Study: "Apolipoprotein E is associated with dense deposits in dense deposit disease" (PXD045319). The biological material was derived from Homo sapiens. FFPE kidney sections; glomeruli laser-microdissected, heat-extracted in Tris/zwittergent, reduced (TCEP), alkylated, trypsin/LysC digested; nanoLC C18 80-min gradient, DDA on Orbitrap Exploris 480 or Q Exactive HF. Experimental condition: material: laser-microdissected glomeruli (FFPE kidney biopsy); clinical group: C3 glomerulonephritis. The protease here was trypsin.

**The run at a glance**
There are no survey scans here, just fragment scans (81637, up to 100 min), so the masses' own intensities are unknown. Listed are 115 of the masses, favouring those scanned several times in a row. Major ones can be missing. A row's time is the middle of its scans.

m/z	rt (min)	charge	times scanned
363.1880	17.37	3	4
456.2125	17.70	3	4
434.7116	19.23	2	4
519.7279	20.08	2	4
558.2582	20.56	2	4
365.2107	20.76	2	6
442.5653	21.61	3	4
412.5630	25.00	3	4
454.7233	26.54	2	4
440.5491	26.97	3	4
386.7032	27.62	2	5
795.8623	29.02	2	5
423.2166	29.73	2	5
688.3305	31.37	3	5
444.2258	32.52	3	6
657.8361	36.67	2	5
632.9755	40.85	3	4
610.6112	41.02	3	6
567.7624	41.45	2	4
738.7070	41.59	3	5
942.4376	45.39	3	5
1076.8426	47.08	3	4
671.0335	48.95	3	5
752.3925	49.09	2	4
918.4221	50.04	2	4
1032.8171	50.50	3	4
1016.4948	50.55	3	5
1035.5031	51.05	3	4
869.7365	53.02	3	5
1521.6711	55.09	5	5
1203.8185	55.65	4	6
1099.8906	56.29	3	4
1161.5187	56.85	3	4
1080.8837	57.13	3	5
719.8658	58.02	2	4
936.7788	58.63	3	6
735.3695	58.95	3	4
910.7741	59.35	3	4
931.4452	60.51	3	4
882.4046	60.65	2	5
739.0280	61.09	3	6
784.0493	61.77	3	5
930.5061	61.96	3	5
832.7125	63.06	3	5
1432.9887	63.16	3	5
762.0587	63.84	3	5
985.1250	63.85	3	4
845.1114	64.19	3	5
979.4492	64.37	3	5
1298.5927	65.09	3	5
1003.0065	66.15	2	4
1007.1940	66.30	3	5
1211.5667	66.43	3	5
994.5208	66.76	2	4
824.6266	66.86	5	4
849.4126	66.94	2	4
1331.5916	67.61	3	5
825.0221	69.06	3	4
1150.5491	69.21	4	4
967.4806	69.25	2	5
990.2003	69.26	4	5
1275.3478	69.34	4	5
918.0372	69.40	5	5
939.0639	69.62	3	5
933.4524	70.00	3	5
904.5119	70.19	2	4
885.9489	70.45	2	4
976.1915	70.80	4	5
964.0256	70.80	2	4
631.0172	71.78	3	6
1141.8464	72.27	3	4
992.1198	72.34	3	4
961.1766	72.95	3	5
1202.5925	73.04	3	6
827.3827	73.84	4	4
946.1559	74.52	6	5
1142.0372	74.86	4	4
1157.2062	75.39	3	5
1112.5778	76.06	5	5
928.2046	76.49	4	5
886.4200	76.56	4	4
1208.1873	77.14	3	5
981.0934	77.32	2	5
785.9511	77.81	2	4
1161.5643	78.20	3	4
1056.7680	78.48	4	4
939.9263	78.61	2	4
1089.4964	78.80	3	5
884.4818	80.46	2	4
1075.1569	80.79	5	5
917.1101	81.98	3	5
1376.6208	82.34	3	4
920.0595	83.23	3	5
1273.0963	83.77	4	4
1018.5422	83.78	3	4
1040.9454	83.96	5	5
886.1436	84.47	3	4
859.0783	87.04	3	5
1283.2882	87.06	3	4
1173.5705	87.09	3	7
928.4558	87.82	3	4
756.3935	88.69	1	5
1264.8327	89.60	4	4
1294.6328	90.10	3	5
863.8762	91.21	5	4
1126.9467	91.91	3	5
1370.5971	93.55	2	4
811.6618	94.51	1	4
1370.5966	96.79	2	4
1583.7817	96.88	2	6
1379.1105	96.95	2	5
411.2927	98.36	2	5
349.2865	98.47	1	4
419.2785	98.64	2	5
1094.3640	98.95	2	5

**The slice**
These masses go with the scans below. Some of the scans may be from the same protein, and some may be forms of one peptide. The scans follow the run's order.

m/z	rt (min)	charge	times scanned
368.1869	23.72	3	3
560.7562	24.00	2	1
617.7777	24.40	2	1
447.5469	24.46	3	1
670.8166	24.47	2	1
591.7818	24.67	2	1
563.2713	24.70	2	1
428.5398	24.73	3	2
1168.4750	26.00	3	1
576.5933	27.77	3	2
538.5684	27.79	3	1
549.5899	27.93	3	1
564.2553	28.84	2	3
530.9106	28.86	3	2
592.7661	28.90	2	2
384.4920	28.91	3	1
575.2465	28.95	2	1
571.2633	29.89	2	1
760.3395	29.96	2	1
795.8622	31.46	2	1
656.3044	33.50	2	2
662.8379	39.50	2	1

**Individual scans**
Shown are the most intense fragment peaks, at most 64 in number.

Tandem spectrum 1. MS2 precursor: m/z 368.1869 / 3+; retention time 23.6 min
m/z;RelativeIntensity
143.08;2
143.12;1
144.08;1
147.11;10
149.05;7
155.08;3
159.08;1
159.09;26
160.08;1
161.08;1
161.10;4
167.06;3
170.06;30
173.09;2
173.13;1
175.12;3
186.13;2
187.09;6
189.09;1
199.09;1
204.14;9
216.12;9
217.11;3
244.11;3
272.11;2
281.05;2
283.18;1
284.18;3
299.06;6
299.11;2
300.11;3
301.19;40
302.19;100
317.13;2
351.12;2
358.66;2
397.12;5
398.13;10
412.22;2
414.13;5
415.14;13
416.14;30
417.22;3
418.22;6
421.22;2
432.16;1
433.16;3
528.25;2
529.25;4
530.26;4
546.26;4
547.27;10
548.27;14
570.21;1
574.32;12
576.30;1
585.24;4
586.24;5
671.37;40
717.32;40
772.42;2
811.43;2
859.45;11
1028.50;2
Call: GWSTPPK(+14.02)C(+57.02)R
Assignment confidence: 0.85
Not ruled out: something unlisted, 0.15
Protein: Complement factor H-related protein 1 (CFHR1, Q03591) (or a close relative)
Assignments: 175.12 = y1; 574.32 = y4; 671.37 = y5; 772.42 = y6; 859.45 = y7; 244.11 = b2; 529.25 = b5; 421.22 = y7-H2O^2; 1028.50 = y8-NH3; 216.12 = a2; 159.09 = imm(W)

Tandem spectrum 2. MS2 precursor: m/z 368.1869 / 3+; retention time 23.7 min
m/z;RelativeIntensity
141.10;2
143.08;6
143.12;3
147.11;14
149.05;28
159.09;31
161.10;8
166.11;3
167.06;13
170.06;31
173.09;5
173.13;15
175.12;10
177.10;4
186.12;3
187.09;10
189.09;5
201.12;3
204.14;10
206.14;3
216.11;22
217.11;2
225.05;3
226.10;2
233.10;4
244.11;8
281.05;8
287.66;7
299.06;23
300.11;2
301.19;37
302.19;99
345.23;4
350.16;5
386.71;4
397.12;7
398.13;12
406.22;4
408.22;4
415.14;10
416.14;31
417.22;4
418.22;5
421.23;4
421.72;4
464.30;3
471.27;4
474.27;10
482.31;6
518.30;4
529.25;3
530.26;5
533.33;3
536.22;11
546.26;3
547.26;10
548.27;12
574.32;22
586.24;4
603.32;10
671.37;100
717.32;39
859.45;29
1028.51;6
Same precursor as scan 1 and at about the same time. Shared peaks include scan 1's b2, y1, y4, y5 and y7.
Call: GWSTPPK(+14.02)C(+57.02)R
Assignment confidence: 0.85
Not ruled out: something unlisted, 0.15
Protein: Complement factor H-related protein 1 (CFHR1, Q03591) (or a close relative)
Assignments: 175.12 = y1; 574.32 = y4; 287.66 = y4^2; 671.37 = y5; 386.71 = y6^2; 859.45 = y7; 244.11 = b2; 421.23 = y7-H2O^2; 1028.51 = y8-NH3; 216.11 = a2; 159.09 = imm(W)

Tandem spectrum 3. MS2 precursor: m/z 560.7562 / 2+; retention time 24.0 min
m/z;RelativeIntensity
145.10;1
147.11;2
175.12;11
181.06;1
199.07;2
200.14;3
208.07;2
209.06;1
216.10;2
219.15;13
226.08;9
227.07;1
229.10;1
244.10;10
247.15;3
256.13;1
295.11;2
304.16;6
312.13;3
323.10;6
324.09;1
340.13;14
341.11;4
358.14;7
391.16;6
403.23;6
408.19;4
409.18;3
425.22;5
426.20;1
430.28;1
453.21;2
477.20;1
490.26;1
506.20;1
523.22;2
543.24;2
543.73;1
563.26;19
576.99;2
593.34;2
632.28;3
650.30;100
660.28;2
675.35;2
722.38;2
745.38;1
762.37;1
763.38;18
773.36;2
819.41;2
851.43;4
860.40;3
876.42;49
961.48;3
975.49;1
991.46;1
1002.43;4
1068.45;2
Call: ENNISC(+57.02)VER
Assignment confidence: 0.99
Protein: Complement factor H-related protein 1 (CFHR1, Q03591) (or a close relative)
Assignments: 175.12 = y1; 304.16 = y2; 403.23 = y3; 563.26 = y4; 650.30 = y5; 763.38 = y6; 991.46 = y8; 244.10 = b2; 358.14 = b3; 632.28 = y5-H2O; 745.38 = y6-H2O; 860.40 = y7-NH3; 226.08 = b2-H2O; 227.07 = b2-NH3; 340.13 = b3-H2O; 341.11 = b3-NH3; 453.21 = b4-H2O; 216.10 = a2; 229.10 = internal NN

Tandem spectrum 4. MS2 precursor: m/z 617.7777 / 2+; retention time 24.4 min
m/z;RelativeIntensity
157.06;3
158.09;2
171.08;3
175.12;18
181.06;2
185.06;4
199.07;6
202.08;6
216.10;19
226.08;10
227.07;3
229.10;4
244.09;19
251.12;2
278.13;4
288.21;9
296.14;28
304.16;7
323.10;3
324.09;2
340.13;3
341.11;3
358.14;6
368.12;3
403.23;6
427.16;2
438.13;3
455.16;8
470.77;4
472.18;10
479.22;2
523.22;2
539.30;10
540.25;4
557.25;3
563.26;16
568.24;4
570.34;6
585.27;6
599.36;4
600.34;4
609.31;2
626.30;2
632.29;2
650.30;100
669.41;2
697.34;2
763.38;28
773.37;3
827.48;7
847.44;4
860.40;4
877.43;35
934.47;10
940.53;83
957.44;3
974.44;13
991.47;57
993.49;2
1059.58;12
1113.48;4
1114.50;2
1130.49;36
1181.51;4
Against scan 3, the neutral mass is about 114.04 Da heavier. The peaks in common include scan 3's y1, y2, y3, y4, y5, y6 and y8. Shifted by that mass: scan 3's b2 to 358.14 (b3 here), b3 to 472.18 (b4 here).
Call: NENNISC(+57.02)VER
Assignment confidence: 0.99
Protein: Complement factor H-related protein 1 (CFHR1, Q03591) (or a close relative)
Assignments: 175.12 = y1; 304.16 = y2; 403.23 = y3; 563.26 = y4; 650.30 = y5; 763.38 = y6; 877.43 = y7; 991.47 = y8; 244.09 = b2; 358.14 = b3; 472.18 = b4; 585.27 = b5; 158.09 = y1-NH3; 632.29 = y5-H2O; 860.40 = y7-NH3; 974.44 = y8-NH3; 226.08 = b2-H2O; 227.07 = b2-NH3; 340.13 = b3-H2O; 341.11 = b3-NH3; 455.16 = b4-NH3; 568.24 = b5-NH3; 216.10 = a2; 229.10 = internal NN

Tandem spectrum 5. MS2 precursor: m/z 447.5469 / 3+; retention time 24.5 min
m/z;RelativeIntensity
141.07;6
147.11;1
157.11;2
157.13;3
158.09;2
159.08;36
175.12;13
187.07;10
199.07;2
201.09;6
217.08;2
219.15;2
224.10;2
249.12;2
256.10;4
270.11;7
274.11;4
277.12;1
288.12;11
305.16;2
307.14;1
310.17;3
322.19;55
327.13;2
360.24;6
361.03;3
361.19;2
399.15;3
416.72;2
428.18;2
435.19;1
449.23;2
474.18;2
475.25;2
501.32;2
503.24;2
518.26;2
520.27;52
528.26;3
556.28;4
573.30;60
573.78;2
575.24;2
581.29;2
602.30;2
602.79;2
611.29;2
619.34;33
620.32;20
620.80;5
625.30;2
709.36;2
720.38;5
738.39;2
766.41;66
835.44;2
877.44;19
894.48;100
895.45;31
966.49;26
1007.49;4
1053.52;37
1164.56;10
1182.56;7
Call: TGESAEFVC(+57.02)K(+57.02)R
Assignment confidence: 0.90
Protein: Complement factor H-related protein 1 (CFHR1, Q03591)
Assignments: 175.12 = y1; 360.24 = y2; 520.27 = y3; 619.34 = y4; 310.17 = y4^2; 766.41 = y5; 895.45 = y6; 966.49 = y7; 1053.52 = y8; 1182.56 = y9; 159.08 = b2; 288.12 = b3; 575.24 = b6; 157.11 = y1-H2O; 158.09 = y1-NH3; 503.24 = y3-NH3; 877.44 = y6-H2O; 518.26 = y8-H2O^2; 1164.56 = y9-H2O; 611.29 = y10-H2O^2; 141.07 = b2-H2O; 270.11 = b3-H2O; 428.18 = b5-H2O; 187.07 = internal GE; 199.07 = internal ES-H2O; 201.09 = internal AE; 217.08 = internal ES; 249.12 = internal EF-CO; 256.10 = internal GES-H2O; 274.11 = internal GES; 277.12 = internal EF; 435.19 = internal SAEF

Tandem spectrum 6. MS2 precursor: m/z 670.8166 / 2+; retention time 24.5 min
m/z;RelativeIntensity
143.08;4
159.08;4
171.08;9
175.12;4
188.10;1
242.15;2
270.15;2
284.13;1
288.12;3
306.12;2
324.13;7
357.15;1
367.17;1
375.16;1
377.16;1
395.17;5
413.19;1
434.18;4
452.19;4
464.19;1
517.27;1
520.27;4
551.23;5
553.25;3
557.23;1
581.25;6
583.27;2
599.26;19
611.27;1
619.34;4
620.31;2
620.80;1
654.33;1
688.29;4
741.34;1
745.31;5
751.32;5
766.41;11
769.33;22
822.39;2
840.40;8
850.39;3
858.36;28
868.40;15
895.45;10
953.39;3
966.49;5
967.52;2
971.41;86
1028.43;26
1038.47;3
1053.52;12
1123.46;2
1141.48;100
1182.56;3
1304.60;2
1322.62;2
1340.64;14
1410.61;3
Call: TGESAEFVC(+57.02)K(+57.02)R
Assignment confidence: 0.40
Not ruled out: something unlisted, 0.60
Protein: Complement factor H-related protein 1 (CFHR1, Q03591), if the peptide is right
Assignments: 175.12 = y1; 520.27 = y3; 619.34 = y4; 766.41 = y5; 895.45 = y6; 966.49 = y7; 1053.52 = y8; 1182.56 = y9; 159.08 = b2; 288.12 = b3; 583.27 = y9-NH3^2; 357.15 = b4-H2O; 557.23 = b6-H2O; 1340.64 = parent

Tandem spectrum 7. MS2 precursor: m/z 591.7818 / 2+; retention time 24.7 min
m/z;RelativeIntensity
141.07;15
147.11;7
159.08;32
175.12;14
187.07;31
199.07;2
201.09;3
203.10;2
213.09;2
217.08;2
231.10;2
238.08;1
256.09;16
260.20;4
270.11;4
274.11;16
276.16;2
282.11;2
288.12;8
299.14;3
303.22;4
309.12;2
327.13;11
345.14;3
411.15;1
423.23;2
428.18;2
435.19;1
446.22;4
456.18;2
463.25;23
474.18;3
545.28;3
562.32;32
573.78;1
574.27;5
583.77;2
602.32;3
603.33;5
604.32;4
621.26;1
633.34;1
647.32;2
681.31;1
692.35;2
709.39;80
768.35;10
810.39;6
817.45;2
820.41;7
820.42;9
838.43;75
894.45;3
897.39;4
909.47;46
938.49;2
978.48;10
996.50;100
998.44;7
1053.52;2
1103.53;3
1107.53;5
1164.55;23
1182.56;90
Call: GESAEFVC(+57.02)KR
Assignment confidence: 0.99
Protein: Complement factor H-related protein 1 (CFHR1, Q03591)
Assignments: 175.12 = y1; 303.22 = y2; 463.25 = y3; 562.32 = y4; 709.39 = y5; 838.43 = y6; 909.47 = y7; 996.50 = y8; 187.07 = b2; 274.11 = b3; 345.14 = b4; 474.18 = b5; 621.26 = b6; 692.35 = y5-NH3; 820.42 = y6-H2O; 978.48 = y8-H2O; 1107.53 = y9-H2O; 256.09 = b3-H2O; 327.13 = b4-H2O; 456.18 = b5-H2O; 159.08 = a2; 1182.56 = parent; 199.07 = internal ES-H2O; 201.09 = internal AE; 217.08 = internal ES; 270.11 = internal ESA-H2O; 288.12 = internal ESA; 435.19 = internal SAEF

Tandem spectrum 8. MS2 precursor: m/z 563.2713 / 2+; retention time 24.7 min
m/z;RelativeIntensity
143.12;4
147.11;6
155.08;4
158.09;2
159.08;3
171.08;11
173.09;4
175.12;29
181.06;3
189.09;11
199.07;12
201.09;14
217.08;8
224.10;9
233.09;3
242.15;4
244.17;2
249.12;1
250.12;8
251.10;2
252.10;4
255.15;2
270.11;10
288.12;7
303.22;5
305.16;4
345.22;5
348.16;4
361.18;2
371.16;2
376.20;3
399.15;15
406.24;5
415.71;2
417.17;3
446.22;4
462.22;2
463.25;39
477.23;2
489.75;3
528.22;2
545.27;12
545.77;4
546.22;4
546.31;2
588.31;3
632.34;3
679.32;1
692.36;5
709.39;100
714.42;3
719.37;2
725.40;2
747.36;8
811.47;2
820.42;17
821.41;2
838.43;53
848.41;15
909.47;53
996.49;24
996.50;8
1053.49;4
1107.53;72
Relative to scan 7, this peptide measures about 57.02 Da lighter. The peaks in common include that scan's y1, y2, y3, y5, y6, y7 and y8. Shifted by that mass: that scan's b3 to 217.08 (b2 here), b4 to 288.12 (b3 here), b5 to 417.17 (b4 here).
Call: ESAEFVC(+57.02)KR
Assignment confidence: 0.99
Protein: Complement factor H-related protein 1 (CFHR1, Q03591)
Assignments: 175.12 = y1; 303.22 = y2; 463.25 = y3; 709.39 = y5; 838.43 = y6; 909.47 = y7; 996.49 = y8; 217.08 = b2; 288.12 = b3; 417.17 = b4; 158.09 = y1-NH3; 446.22 = y3-NH3; 692.36 = y5-NH3; 820.42 = y6-H2O; 821.41 = y6-NH3; 489.75 = y8-H2O^2; 199.07 = b2-H2O; 270.11 = b3-H2O; 399.15 = b4-H2O; 546.22 = b5-H2O; 189.09 = a2; 159.08 = internal SA; 173.09 = internal AE-CO; 201.09 = internal AE; 348.16 = internal AEF

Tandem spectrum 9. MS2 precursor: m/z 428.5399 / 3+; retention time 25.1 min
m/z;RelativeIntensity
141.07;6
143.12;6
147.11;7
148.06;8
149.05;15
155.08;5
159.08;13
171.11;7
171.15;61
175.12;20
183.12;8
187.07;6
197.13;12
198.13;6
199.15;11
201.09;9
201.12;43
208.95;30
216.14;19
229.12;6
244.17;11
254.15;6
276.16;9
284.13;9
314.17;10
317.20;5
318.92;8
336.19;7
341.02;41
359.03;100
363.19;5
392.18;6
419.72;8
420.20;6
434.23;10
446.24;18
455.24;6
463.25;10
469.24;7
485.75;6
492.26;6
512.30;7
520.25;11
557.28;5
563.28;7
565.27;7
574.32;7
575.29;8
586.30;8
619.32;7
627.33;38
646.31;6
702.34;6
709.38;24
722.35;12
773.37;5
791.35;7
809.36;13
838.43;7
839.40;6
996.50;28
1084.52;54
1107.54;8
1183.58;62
Relative to scan 5, the neutral mass is about 57.02 Da lighter. Recurring here: that scan's b2 and y1. Shifted by that mass: scan 5's y3 to 463.25, y5 to 709.38, y6 to 838.43, y8 to 996.50.
Call: TGESAEFVC(+57.02)KR
Assignment confidence: 0.99
Protein: Complement factor H-related protein 1 (CFHR1, Q03591)
Assignments: 175.12 = y1; 463.25 = y3; 709.38 = y5; 838.43 = y6; 419.72 = y6^2; 455.24 = y7^2; 996.50 = y8; 563.28 = y9^2; 159.08 = b2; 446.24 = y7-H2O^2; 1107.54 = y9-H2O; 141.07 = b2-H2O

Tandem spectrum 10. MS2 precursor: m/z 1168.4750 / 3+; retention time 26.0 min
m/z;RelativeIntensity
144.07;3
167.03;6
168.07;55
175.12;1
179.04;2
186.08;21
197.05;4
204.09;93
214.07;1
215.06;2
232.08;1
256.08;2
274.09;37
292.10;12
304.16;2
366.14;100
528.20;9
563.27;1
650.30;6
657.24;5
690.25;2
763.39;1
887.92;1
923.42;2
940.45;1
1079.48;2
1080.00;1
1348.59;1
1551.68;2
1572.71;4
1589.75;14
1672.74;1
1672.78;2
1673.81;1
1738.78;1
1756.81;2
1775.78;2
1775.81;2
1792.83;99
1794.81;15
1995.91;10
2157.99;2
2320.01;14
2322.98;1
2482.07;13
Call: LQNNENN(+1913.68)ISC(+57.02)VER
Assignment confidence: 0.90
Protein: Complement factor H-related protein 1 (CFHR1, Q03591) (or a close relative)
Assignments: 175.12 = y1; 304.16 = y2; 563.27 = y4; 650.30 = y5; 763.39 = y6; 1348.59 = y11; 940.45 = b8; 923.42 = b8-NH3; 144.07 = HexNAc fragment; 168.07 = HexNAc-2H2O; 186.08 = HexNAc-H2O; 204.09 = HexNAc; 274.09 = NeuAc-H2O; 292.10 = NeuAc; 366.14 = HexHexNAc; 528.20 = Hex2HexNAc; 657.24 = HexHexNAcNeuAc; 1079.48 = Y3^2; 1589.75 = Y0; 1792.83 = Y1; 1995.91 = Y2; 2157.99 = Y3; 2320.01 = Y4; 2482.07 = Y5

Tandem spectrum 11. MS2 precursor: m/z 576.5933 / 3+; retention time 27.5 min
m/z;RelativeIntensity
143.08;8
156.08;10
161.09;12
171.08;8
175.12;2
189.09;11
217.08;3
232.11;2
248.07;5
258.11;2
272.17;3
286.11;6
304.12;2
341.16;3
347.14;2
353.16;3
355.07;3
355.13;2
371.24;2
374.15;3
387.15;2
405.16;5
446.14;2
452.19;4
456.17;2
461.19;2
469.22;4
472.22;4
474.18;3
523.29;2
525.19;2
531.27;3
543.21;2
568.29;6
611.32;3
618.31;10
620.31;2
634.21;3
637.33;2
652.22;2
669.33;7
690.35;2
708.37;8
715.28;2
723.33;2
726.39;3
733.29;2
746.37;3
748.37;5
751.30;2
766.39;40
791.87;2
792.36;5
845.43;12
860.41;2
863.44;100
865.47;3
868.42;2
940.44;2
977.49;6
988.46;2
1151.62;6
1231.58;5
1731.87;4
Call: STDTSC(+57.02)VNPPTVQNAH
Assignment confidence: 0.99
Protein: Complement factor H-related protein 1 (CFHR1, Q03591)
Assignments: 156.08 = y1; 341.16 = y3; 469.22 = y4; 568.29 = y5; 669.33 = y6; 766.39 = y7; 863.44 = y8; 977.49 = y9; 189.09 = b2; 304.12 = b3; 405.16 = b4; 652.22 = b6; 751.30 = b7; 452.19 = y4-NH3; 845.43 = y8-H2O; 171.08 = b2-H2O; 286.11 = b3-H2O; 387.15 = b4-H2O; 474.18 = b5-H2O; 733.29 = b7-H2O; 161.09 = a2; 217.08 = internal TD; 248.07 = internal SC(+57.02); 347.14 = internal SC(+57.02)V; 374.15 = internal C(+57.02)VN; 523.29 = internal PPTVQ; 611.32 = internal PTVQNA; 637.33 = internal PPTVQN

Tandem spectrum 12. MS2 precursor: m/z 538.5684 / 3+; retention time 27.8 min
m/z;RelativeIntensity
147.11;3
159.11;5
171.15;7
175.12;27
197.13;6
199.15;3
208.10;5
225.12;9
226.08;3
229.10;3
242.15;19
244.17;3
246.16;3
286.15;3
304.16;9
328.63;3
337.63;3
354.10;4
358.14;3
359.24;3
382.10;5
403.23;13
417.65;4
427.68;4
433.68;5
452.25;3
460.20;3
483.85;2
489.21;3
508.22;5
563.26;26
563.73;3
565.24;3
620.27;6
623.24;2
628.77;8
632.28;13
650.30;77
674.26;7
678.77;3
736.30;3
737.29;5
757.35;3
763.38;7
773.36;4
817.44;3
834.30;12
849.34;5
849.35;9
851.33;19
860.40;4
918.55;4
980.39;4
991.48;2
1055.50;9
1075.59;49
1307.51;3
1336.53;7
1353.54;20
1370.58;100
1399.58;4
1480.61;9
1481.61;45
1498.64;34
Compared with scan 4, the neutral mass is about 379.14 Da heavier. The peaks in common include that scan's y1, y2, y3, y4, y5, y6 and y8. Shifted by that mass: that scan's b2 to 623.24 (b5 here), b3 to 737.29 (b6 here), b4 to 851.33 (b7 here).
Call: LQNNENNISC(+57.02)VER with an aluminium ion in place of three protons (+23.958 Da) (unlocalised)
Assignment confidence: 0.90
Protein: Complement factor H-related protein 1 (CFHR1, Q03591) (or a close relative)
Assignments: 175.12 = y1; 304.16 = y2; 403.23 = y3; 563.26 = y4; 650.30 = y5; 763.38 = y6; 991.48 = y8; 242.15 = b2; 623.24 = b5; 737.29 = b6; 851.33 = b7; 286.15 = y2-H2O; 632.28 = y5-H2O; 860.40 = y7-NH3; 563.73 = y9-H2O^2; 225.12 = b2-NH3; 834.30 = b7-NH3; 382.10 = internal NNE(+23.96)

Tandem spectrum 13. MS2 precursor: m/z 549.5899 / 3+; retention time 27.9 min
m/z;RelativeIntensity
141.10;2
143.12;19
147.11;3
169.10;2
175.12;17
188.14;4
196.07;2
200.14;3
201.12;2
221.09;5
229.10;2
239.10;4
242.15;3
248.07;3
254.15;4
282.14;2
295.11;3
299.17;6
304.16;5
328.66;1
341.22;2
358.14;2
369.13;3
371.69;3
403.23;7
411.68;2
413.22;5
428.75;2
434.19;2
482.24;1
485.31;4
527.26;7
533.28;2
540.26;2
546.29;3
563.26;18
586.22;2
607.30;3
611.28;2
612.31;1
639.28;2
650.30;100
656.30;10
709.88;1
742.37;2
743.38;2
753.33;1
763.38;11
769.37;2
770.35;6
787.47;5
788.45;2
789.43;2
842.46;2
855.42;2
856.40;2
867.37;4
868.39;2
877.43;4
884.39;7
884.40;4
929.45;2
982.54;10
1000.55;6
Compared with scan 12, this peptide measures about 33.06 Da heavier. The peaks in common include scan 12's y1, y2, y3, y4, y5 and y6. Shifted by that mass: that scan's b5 to 656.30, b6 to 770.35, b7 to 884.39.
Call: (+57.02)-LQNNENNISC(+57.02)VER
Assignment confidence: 0.75
Not ruled out: something unlisted, 0.25
Protein: Complement factor H-related protein 1 (CFHR1, Q03591) (or a close relative), if the peptide is right
Assignments: 175.12 = y1; 304.16 = y2; 403.23 = y3; 563.26 = y4; 282.14 = y4^2; 650.30 = y5; 763.38 = y6; 877.43 = y7; 299.17 = b2; 413.22 = b3; 527.26 = b4; 656.30 = b5; 770.35 = b6; 884.39 = b7; 639.28 = b5-NH3; 867.37 = b7-NH3; 143.12 = a1; 856.40 = a7; 201.12 = internal IS; 229.10 = internal NN; 248.07 = internal SC(+57.02)

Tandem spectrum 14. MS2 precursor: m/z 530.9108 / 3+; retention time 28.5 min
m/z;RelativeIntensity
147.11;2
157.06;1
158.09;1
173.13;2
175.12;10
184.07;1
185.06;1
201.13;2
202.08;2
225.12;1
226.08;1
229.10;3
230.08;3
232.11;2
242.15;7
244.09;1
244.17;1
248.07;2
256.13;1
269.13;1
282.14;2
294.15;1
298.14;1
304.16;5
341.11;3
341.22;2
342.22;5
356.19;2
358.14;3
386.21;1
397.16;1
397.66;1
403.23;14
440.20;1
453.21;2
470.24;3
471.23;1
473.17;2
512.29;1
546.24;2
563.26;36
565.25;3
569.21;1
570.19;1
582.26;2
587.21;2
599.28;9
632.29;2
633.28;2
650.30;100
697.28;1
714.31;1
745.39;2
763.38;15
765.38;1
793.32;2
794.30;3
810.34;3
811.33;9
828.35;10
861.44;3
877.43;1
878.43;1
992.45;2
Relative to scan 12, this peptide measures about 22.97 Da lighter. The peaks in common include scan 12's b2, y1, y2, y3, y4, y5 and y6. Shifted by that mass: scan 12's b6 to 714.31, b7 to 828.35.
Call: LQNNEN(+0.98)NISC(+57.02)VER
Assignment confidence: 0.95
Protein: Complement factor H-related protein 1 (CFHR1, Q03591) (or a close relative)
Assignments: 175.12 = y1; 304.16 = y2; 403.23 = y3; 563.26 = y4; 282.14 = y4^2; 650.30 = y5; 763.38 = y6; 992.45 = y8; 242.15 = b2; 356.19 = b3; 470.24 = b4; 599.28 = b5; 714.31 = b6; 828.35 = b7; 158.09 = y1-NH3; 386.21 = y3-NH3; 546.24 = y4-NH3; 632.29 = y5-H2O; 633.28 = y5-NH3; 225.12 = b2-NH3; 453.21 = b4-NH3; 582.26 = b5-NH3; 697.28 = b6-NH3; 810.34 = b7-H2O; 811.33 = b7-NH3; 173.13 = internal IS-CO; 201.13 = internal IS; 202.08 = internal N(+0.98)N-CO; 226.08 = internal NE-H2O; 229.10 = internal NN; 230.08 = internal N(+0.98)N; 244.09 = internal NE; 248.07 = internal SC(+57.02); 358.14 = internal NNE; 473.17 = internal NNEN(+0.98)

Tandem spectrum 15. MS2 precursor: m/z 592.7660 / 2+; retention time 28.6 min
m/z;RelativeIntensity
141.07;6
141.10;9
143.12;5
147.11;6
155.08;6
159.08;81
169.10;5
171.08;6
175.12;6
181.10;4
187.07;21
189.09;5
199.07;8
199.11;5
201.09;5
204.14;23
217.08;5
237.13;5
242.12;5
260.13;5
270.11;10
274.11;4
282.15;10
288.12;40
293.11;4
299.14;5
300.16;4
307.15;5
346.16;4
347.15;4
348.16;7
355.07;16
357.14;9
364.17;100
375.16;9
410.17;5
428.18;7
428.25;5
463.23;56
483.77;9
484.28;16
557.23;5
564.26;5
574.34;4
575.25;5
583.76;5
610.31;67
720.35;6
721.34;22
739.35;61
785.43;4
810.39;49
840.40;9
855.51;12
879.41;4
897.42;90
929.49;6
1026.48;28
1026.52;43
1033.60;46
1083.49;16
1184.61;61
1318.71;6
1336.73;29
Call: no peptide assigned

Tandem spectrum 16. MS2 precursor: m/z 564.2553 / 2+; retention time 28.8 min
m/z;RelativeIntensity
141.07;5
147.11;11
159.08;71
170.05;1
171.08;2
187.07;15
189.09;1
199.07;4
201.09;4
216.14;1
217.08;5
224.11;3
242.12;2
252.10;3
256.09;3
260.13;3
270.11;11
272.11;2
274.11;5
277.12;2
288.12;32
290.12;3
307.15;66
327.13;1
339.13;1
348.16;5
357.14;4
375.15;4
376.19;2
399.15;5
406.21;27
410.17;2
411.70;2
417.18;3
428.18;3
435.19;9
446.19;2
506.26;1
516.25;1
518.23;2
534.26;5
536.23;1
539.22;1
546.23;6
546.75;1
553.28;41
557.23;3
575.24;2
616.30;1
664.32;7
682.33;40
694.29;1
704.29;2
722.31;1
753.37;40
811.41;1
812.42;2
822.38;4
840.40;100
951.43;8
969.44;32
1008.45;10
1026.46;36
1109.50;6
Relative to scan 9, this peptide measures about 156.10 Da lighter. Recurring here: that scan's b2. Moved by the same mass: scan 9's y3 to 307.15 (y2 here), y5 to 553.28 (y4 here), y6 to 682.33 (y5 here), y8 to 840.40 (y7 here).
Call: TGESAEFVC(+57.02)K
Assignment confidence: 0.99
Protein: Complement factor H-related protein 1 (CFHR1, Q03591)
Assignments: 147.11 = y1; 307.15 = y2; 406.21 = y3; 553.28 = y4; 682.33 = y5; 753.37 = y6; 840.40 = y7; 969.44 = y8; 1026.46 = y9; 159.08 = b2; 288.12 = b3; 375.15 = b4; 446.19 = b5; 575.24 = b6; 290.12 = y2-NH3; 664.32 = y5-H2O; 822.38 = y7-H2O; 411.70 = y7-H2O^2; 951.43 = y8-H2O; 1008.45 = y9-H2O; 141.07 = b2-H2O; 270.11 = b3-H2O; 357.14 = b4-H2O; 428.18 = b5-H2O; 557.23 = b6-H2O; 704.29 = b7-H2O; 260.13 = a3; 187.07 = internal GE; 189.09 = internal ES-CO; 199.07 = internal ES-H2O; 201.09 = internal AE; 217.08 = internal ES; 256.09 = internal GES-H2O; 274.11 = internal GES; 277.12 = internal EF; 348.16 = internal AEF; 376.19 = internal EFV; 435.19 = internal SAEF

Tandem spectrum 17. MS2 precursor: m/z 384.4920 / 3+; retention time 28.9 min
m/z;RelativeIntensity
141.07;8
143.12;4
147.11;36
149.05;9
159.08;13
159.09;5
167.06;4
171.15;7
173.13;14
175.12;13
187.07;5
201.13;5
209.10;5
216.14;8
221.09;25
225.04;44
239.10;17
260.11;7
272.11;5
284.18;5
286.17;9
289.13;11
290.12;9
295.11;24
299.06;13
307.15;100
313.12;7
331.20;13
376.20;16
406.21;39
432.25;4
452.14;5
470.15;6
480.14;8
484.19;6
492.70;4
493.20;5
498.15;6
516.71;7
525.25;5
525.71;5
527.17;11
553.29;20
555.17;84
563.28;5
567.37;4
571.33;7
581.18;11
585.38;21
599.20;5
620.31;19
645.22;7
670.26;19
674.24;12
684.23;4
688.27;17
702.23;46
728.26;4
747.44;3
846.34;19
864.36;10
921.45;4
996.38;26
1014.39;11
Compared with scan 16, this peptide measures about 23.96 Da heavier. Shared peaks include that scan's b2, y1, y2, y3 and y4. Moved by the same mass: scan 16's y7 to 864.36.
Call: TGESAEFVC(+57.02)K, carrying an aluminium ion in place of three protons (+23.958 Da) at an undetermined site
Assignment confidence: 0.90
Protein: Complement factor H-related protein 1 (CFHR1, Q03591)
Assignments: 147.11 = y1; 307.15 = y2; 406.21 = y3; 553.29 = y4; 864.36 = y7; 525.71 = y9^2; 159.08 = b2; 289.13 = y2-H2O; 290.12 = y2-NH3; 688.27 = y5-H2O; 846.34 = y7-H2O; 516.71 = y9-H2O^2; 141.07 = b2-H2O; 581.18 = b6-H2O; 728.26 = b7-H2O

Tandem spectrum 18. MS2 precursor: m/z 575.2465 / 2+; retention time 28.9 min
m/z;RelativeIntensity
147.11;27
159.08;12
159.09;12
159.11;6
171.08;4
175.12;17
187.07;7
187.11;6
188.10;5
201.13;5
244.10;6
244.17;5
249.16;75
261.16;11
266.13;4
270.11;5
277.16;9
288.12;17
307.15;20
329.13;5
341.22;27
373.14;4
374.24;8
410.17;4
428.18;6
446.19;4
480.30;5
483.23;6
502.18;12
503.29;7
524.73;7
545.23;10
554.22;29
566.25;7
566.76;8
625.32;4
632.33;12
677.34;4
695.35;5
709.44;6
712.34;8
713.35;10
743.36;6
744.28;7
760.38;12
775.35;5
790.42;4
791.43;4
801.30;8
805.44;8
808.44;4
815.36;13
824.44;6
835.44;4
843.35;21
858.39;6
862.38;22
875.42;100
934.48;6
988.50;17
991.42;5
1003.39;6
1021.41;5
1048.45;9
Against scan 16, the neutral mass is about 21.98 Da heavier. Recurring here: scan 16's b2, b3, b5, y1 and y2. Shifted by that mass: that scan's y6 to 775.35, y7 to 862.38, y8 to 991.42, y9 to 1048.45.
Call: TGESAEFVC(+57.02)K + a sodium ion in place of a proton (+21.982 Da) (site open)
Assignment confidence: 0.90
Protein: Complement factor H-related protein 1 (CFHR1, Q03591)
Assignments: 147.11 = y1; 307.15 = y2; 775.35 = y6; 862.38 = y7; 991.42 = y8; 1048.45 = y9; 524.73 = y9^2; 159.08 = b2; 288.12 = b3; 446.19 = b5; 744.28 = b7; 843.35 = b8; 1003.39 = b9; 270.11 = b3-H2O; 428.18 = b5-H2O; 815.36 = a8; 566.25 = parent-H2O^2

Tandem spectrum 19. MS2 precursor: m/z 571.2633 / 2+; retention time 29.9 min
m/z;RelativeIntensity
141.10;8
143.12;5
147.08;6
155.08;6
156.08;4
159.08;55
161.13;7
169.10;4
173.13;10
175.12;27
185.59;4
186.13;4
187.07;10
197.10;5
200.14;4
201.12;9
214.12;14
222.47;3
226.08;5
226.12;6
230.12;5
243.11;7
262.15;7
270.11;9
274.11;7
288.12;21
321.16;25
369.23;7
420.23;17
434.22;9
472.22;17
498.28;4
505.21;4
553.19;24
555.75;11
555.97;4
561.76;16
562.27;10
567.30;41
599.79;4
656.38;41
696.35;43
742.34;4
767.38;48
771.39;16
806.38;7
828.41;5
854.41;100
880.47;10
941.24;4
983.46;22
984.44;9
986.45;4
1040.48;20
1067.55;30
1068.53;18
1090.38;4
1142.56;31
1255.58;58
Against scan 16, this peptide measures about 14.02 Da heavier. The peaks in common include scan 16's b2 and b3. Moved by the same mass: scan 16's y2 to 321.16, y3 to 420.23, y4 to 567.30, y5 to 696.35, y6 to 767.38.
Call: TGESAEFVC(+71.04)K
Assignment confidence: 0.75
Not ruled out: something unlisted, 0.25
Protein: Complement factor H-related protein 1 (CFHR1, Q03591), if the peptide is right
Assignments: 321.16 = y2; 420.23 = y3; 567.30 = y4; 696.35 = y5; 767.38 = y6; 854.41 = y7; 983.46 = y8; 1040.48 = y9; 159.08 = b2; 288.12 = b3; 270.11 = b3-H2O; 187.07 = internal GE; 274.11 = internal GES

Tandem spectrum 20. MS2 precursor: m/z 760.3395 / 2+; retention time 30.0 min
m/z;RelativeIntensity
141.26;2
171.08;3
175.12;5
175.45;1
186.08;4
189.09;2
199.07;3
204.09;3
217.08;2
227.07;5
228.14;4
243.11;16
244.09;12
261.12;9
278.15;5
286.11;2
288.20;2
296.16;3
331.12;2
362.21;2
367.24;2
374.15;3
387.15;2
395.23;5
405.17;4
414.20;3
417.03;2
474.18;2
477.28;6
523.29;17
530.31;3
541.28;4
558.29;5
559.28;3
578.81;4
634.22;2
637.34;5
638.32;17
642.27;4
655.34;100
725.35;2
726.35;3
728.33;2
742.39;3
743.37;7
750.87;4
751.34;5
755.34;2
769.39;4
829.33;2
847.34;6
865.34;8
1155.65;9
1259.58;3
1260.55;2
Compared with scan 11, the neutral mass is about 208.09 Da lighter. The peaks in common include scan 11's b2 and b4. Shifted by that mass: that scan's y4 to 261.12 (y2 here), y7 to 558.29 (y5 here), y8 to 655.34 (y6 here), y9 to 769.39 (y7 here).
Call: STDTSC(+57.02)VNPPTVQN
Assignment confidence: 0.90
Protein: Complement factor H-related protein 1 (CFHR1, Q03591)
Assignments: 261.12 = y2; 558.29 = y5; 655.34 = y6; 769.39 = y7; 189.09 = b2; 405.17 = b4; 865.34 = b8; 1259.58 = b12; 243.11 = y2-H2O; 244.09 = y2-NH3; 637.34 = y6-H2O; 638.32 = y6-NH3; 171.08 = b2-H2O; 286.11 = b3-H2O; 387.15 = b4-H2O; 474.18 = b5-H2O; 634.22 = b6-H2O; 847.34 = b8-H2O; 751.34 = parent-H2O^2; 199.07 = internal TD-H2O; 217.08 = internal TD; 228.14 = internal VQ; 278.15 = internal PPT-H2O; 296.16 = internal PPT; 374.15 = internal C(+57.02)VN; 395.23 = internal PPTV; 523.29 = internal PPTVQ

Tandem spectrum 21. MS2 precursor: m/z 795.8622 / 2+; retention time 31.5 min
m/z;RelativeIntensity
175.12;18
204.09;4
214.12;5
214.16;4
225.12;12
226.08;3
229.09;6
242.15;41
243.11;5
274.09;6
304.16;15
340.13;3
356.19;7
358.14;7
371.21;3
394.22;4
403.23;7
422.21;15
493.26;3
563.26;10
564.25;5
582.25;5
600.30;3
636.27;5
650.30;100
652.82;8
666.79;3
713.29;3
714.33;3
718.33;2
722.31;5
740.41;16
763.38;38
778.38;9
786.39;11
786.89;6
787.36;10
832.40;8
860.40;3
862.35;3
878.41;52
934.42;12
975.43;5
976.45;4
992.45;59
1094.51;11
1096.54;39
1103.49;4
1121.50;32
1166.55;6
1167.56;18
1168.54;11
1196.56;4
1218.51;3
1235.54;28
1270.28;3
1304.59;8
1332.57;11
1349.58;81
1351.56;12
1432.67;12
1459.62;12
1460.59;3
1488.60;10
The same neutral mass as scan 14, at another charge, but 3 min later. A modification may sit on another residue here, which would move the fragments between the two sites. The peaks in common include that scan's b3, y1, y2, y3, y4, y5, y6 and y8.
Call: LQNNENN(+0.98)ISC(+57.02)VER
Assignment confidence: 0.98
Protein: Complement factor H-related protein 1 (CFHR1, Q03591) (or a close relative)
Assignments: 175.12 = y1; 304.16 = y2; 403.23 = y3; 563.26 = y4; 650.30 = y5; 763.38 = y6; 878.41 = y7; 992.45 = y8; 1121.50 = y9; 1235.54 = y10; 1349.58 = y11; 242.15 = b2; 356.19 = b3; 860.40 = y7-H2O; 975.43 = y8-NH3; 1103.49 = y9-H2O; 1218.51 = y10-NH3; 1332.57 = y11-NH3; 666.79 = y11-NH3^2; 1459.62 = y12-H2O; 225.12 = b2-NH3; 582.25 = b5-NH3; 214.16 = a2; 229.09 = internal NN; 243.11 = internal QN; 340.13 = internal NNE-H2O; 358.14 = internal NNE

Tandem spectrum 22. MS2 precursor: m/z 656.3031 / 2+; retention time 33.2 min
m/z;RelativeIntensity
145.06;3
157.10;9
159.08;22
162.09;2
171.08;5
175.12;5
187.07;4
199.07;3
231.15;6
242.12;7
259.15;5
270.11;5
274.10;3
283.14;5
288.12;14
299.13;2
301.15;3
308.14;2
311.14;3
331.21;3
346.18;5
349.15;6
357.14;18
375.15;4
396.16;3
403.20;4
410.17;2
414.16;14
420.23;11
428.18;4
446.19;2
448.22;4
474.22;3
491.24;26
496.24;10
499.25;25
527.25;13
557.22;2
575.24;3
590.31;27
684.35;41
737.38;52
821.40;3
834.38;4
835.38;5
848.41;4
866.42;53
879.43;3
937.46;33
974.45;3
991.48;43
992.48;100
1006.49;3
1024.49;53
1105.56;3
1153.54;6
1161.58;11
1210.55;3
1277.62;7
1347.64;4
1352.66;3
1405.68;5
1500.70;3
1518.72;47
Against scan 9, the neutral mass is about 27.99 Da heavier. Shared peaks include scan 9's b2 and y1. Moved by the same mass: scan 9's y3 to 491.24, y5 to 737.38, y6 to 866.42, y8 to 1024.49.
Call: TGESAEFVC(+57.02)K(+27.99)R
Assignment confidence: 0.90
Protein: Complement factor H-related protein 1 (CFHR1, Q03591)
Assignments: 175.12 = y1; 331.21 = y2; 491.24 = y3; 590.31 = y4; 737.38 = y5; 866.42 = y6; 937.46 = y7; 1024.49 = y8; 1153.54 = y9; 1210.55 = y10; 159.08 = b2; 288.12 = b3; 375.15 = b4; 446.19 = b5; 474.22 = y3-NH3; 848.41 = y6-H2O; 1006.49 = y8-H2O; 270.11 = b3-H2O; 357.14 = b4-H2O; 428.18 = b5-H2O; 557.22 = b6-H2O; 187.07 = internal GE; 274.10 = internal GES

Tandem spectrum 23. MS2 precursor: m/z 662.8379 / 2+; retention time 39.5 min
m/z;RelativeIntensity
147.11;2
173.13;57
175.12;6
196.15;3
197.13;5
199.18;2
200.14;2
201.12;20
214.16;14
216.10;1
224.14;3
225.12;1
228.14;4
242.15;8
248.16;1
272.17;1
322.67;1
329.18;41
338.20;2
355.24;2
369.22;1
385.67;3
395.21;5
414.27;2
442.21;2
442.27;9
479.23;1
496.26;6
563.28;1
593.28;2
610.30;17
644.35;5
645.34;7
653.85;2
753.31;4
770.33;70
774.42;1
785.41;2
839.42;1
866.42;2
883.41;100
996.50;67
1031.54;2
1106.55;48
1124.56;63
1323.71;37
Call: TVQIIC(+57.02)NTGYR
Assignment confidence: 0.99
Protein: Complement factor H-related protein 1 (CFHR1, Q03591) (or a close relative)
Assignments: 175.12 = y1; 395.21 = y3; 496.26 = y4; 610.30 = y5; 770.33 = y6; 385.67 = y6^2; 883.41 = y7; 442.21 = y7^2; 996.50 = y8; 1124.56 = y9; 201.12 = b2; 329.18 = b3; 442.27 = b4; 479.23 = y4-NH3; 1106.55 = y9-H2O; 173.13 = a2; 414.27 = a4; 200.14 = internal VQ-CO; 214.16 = internal QI-CO; 216.10 = internal NT; 228.14 = internal VQ; 242.15 = internal QI; 355.24 = internal QII

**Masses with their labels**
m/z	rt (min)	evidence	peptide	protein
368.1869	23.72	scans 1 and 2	GWSTPPK(+14.02)C(+57.02)R	CFHR1 (or a close relative)
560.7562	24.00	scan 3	ENNISC(+57.02)VER	CFHR1 (or a close relative)
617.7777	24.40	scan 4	NENNISC(+57.02)VER	CFHR1 (or a close relative)
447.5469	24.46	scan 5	TGESAEFVC(+57.02)K(+57.02)R	CFHR1
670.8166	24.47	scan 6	TGESAEFVC(+57.02)K(+57.02)R (only a guess)	CFHR1, if the peptide is right
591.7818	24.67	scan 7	GESAEFVC(+57.02)KR	CFHR1
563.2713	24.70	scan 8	ESAEFVC(+57.02)KR	CFHR1
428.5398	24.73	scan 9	TGESAEFVC(+57.02)KR	CFHR1
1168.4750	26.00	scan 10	LQNNENN(+1913.68)ISC(+57.02)VER	CFHR1 (or a close relative)
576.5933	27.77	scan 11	STDTSC(+57.02)VNPPTVQNAH	CFHR1
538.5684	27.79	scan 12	LQNNENNISC(+57.02)VER plus an aluminium ion in place of three protons (+23.958 Da), site not determined	CFHR1 (or a close relative)
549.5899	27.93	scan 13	(+57.02)-LQNNENNISC(+57.02)VER (uncertain)	CFHR1 (or a close relative), if the peptide is right
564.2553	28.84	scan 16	TGESAEFVC(+57.02)K	CFHR1
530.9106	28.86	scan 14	LQNNEN(+0.98)NISC(+57.02)VER	CFHR1 (or a close relative)
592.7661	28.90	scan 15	unassigned	-
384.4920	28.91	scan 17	TGESAEFVC(+57.02)K + an aluminium ion in place of three protons (+23.958 Da) (site open)	CFHR1
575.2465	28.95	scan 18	TGESAEFVC(+57.02)K + a sodium ion in place of a proton (+21.982 Da) (site open)	CFHR1
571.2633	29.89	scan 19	TGESAEFVC(+71.04)K (uncertain)	CFHR1, if the peptide is right
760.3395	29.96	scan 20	STDTSC(+57.02)VNPPTVQN	CFHR1
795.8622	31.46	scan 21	LQNNENN(+0.98)ISC(+57.02)VER	CFHR1 (or a close relative)
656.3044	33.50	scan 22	TGESAEFVC(+57.02)K(+27.99)R	CFHR1
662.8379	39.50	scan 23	TVQIIC(+57.02)NTGYR	CFHR1 (or a close relative)

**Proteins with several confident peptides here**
- Scans 1, 2, 3, 4, 5, 7, 8, 9, 10, 11, 12, 14, 16, 17, 18, 20, 21, 22 and 23: 11 peptides of Complement factor H-related protein 1 (CFHR1, Q03591). These scans cover residues 109-157 and 292-302 of its 330 residues. 5 of the peptides could also come from a close relative. Scans 6, 13 and 19 may belong here too.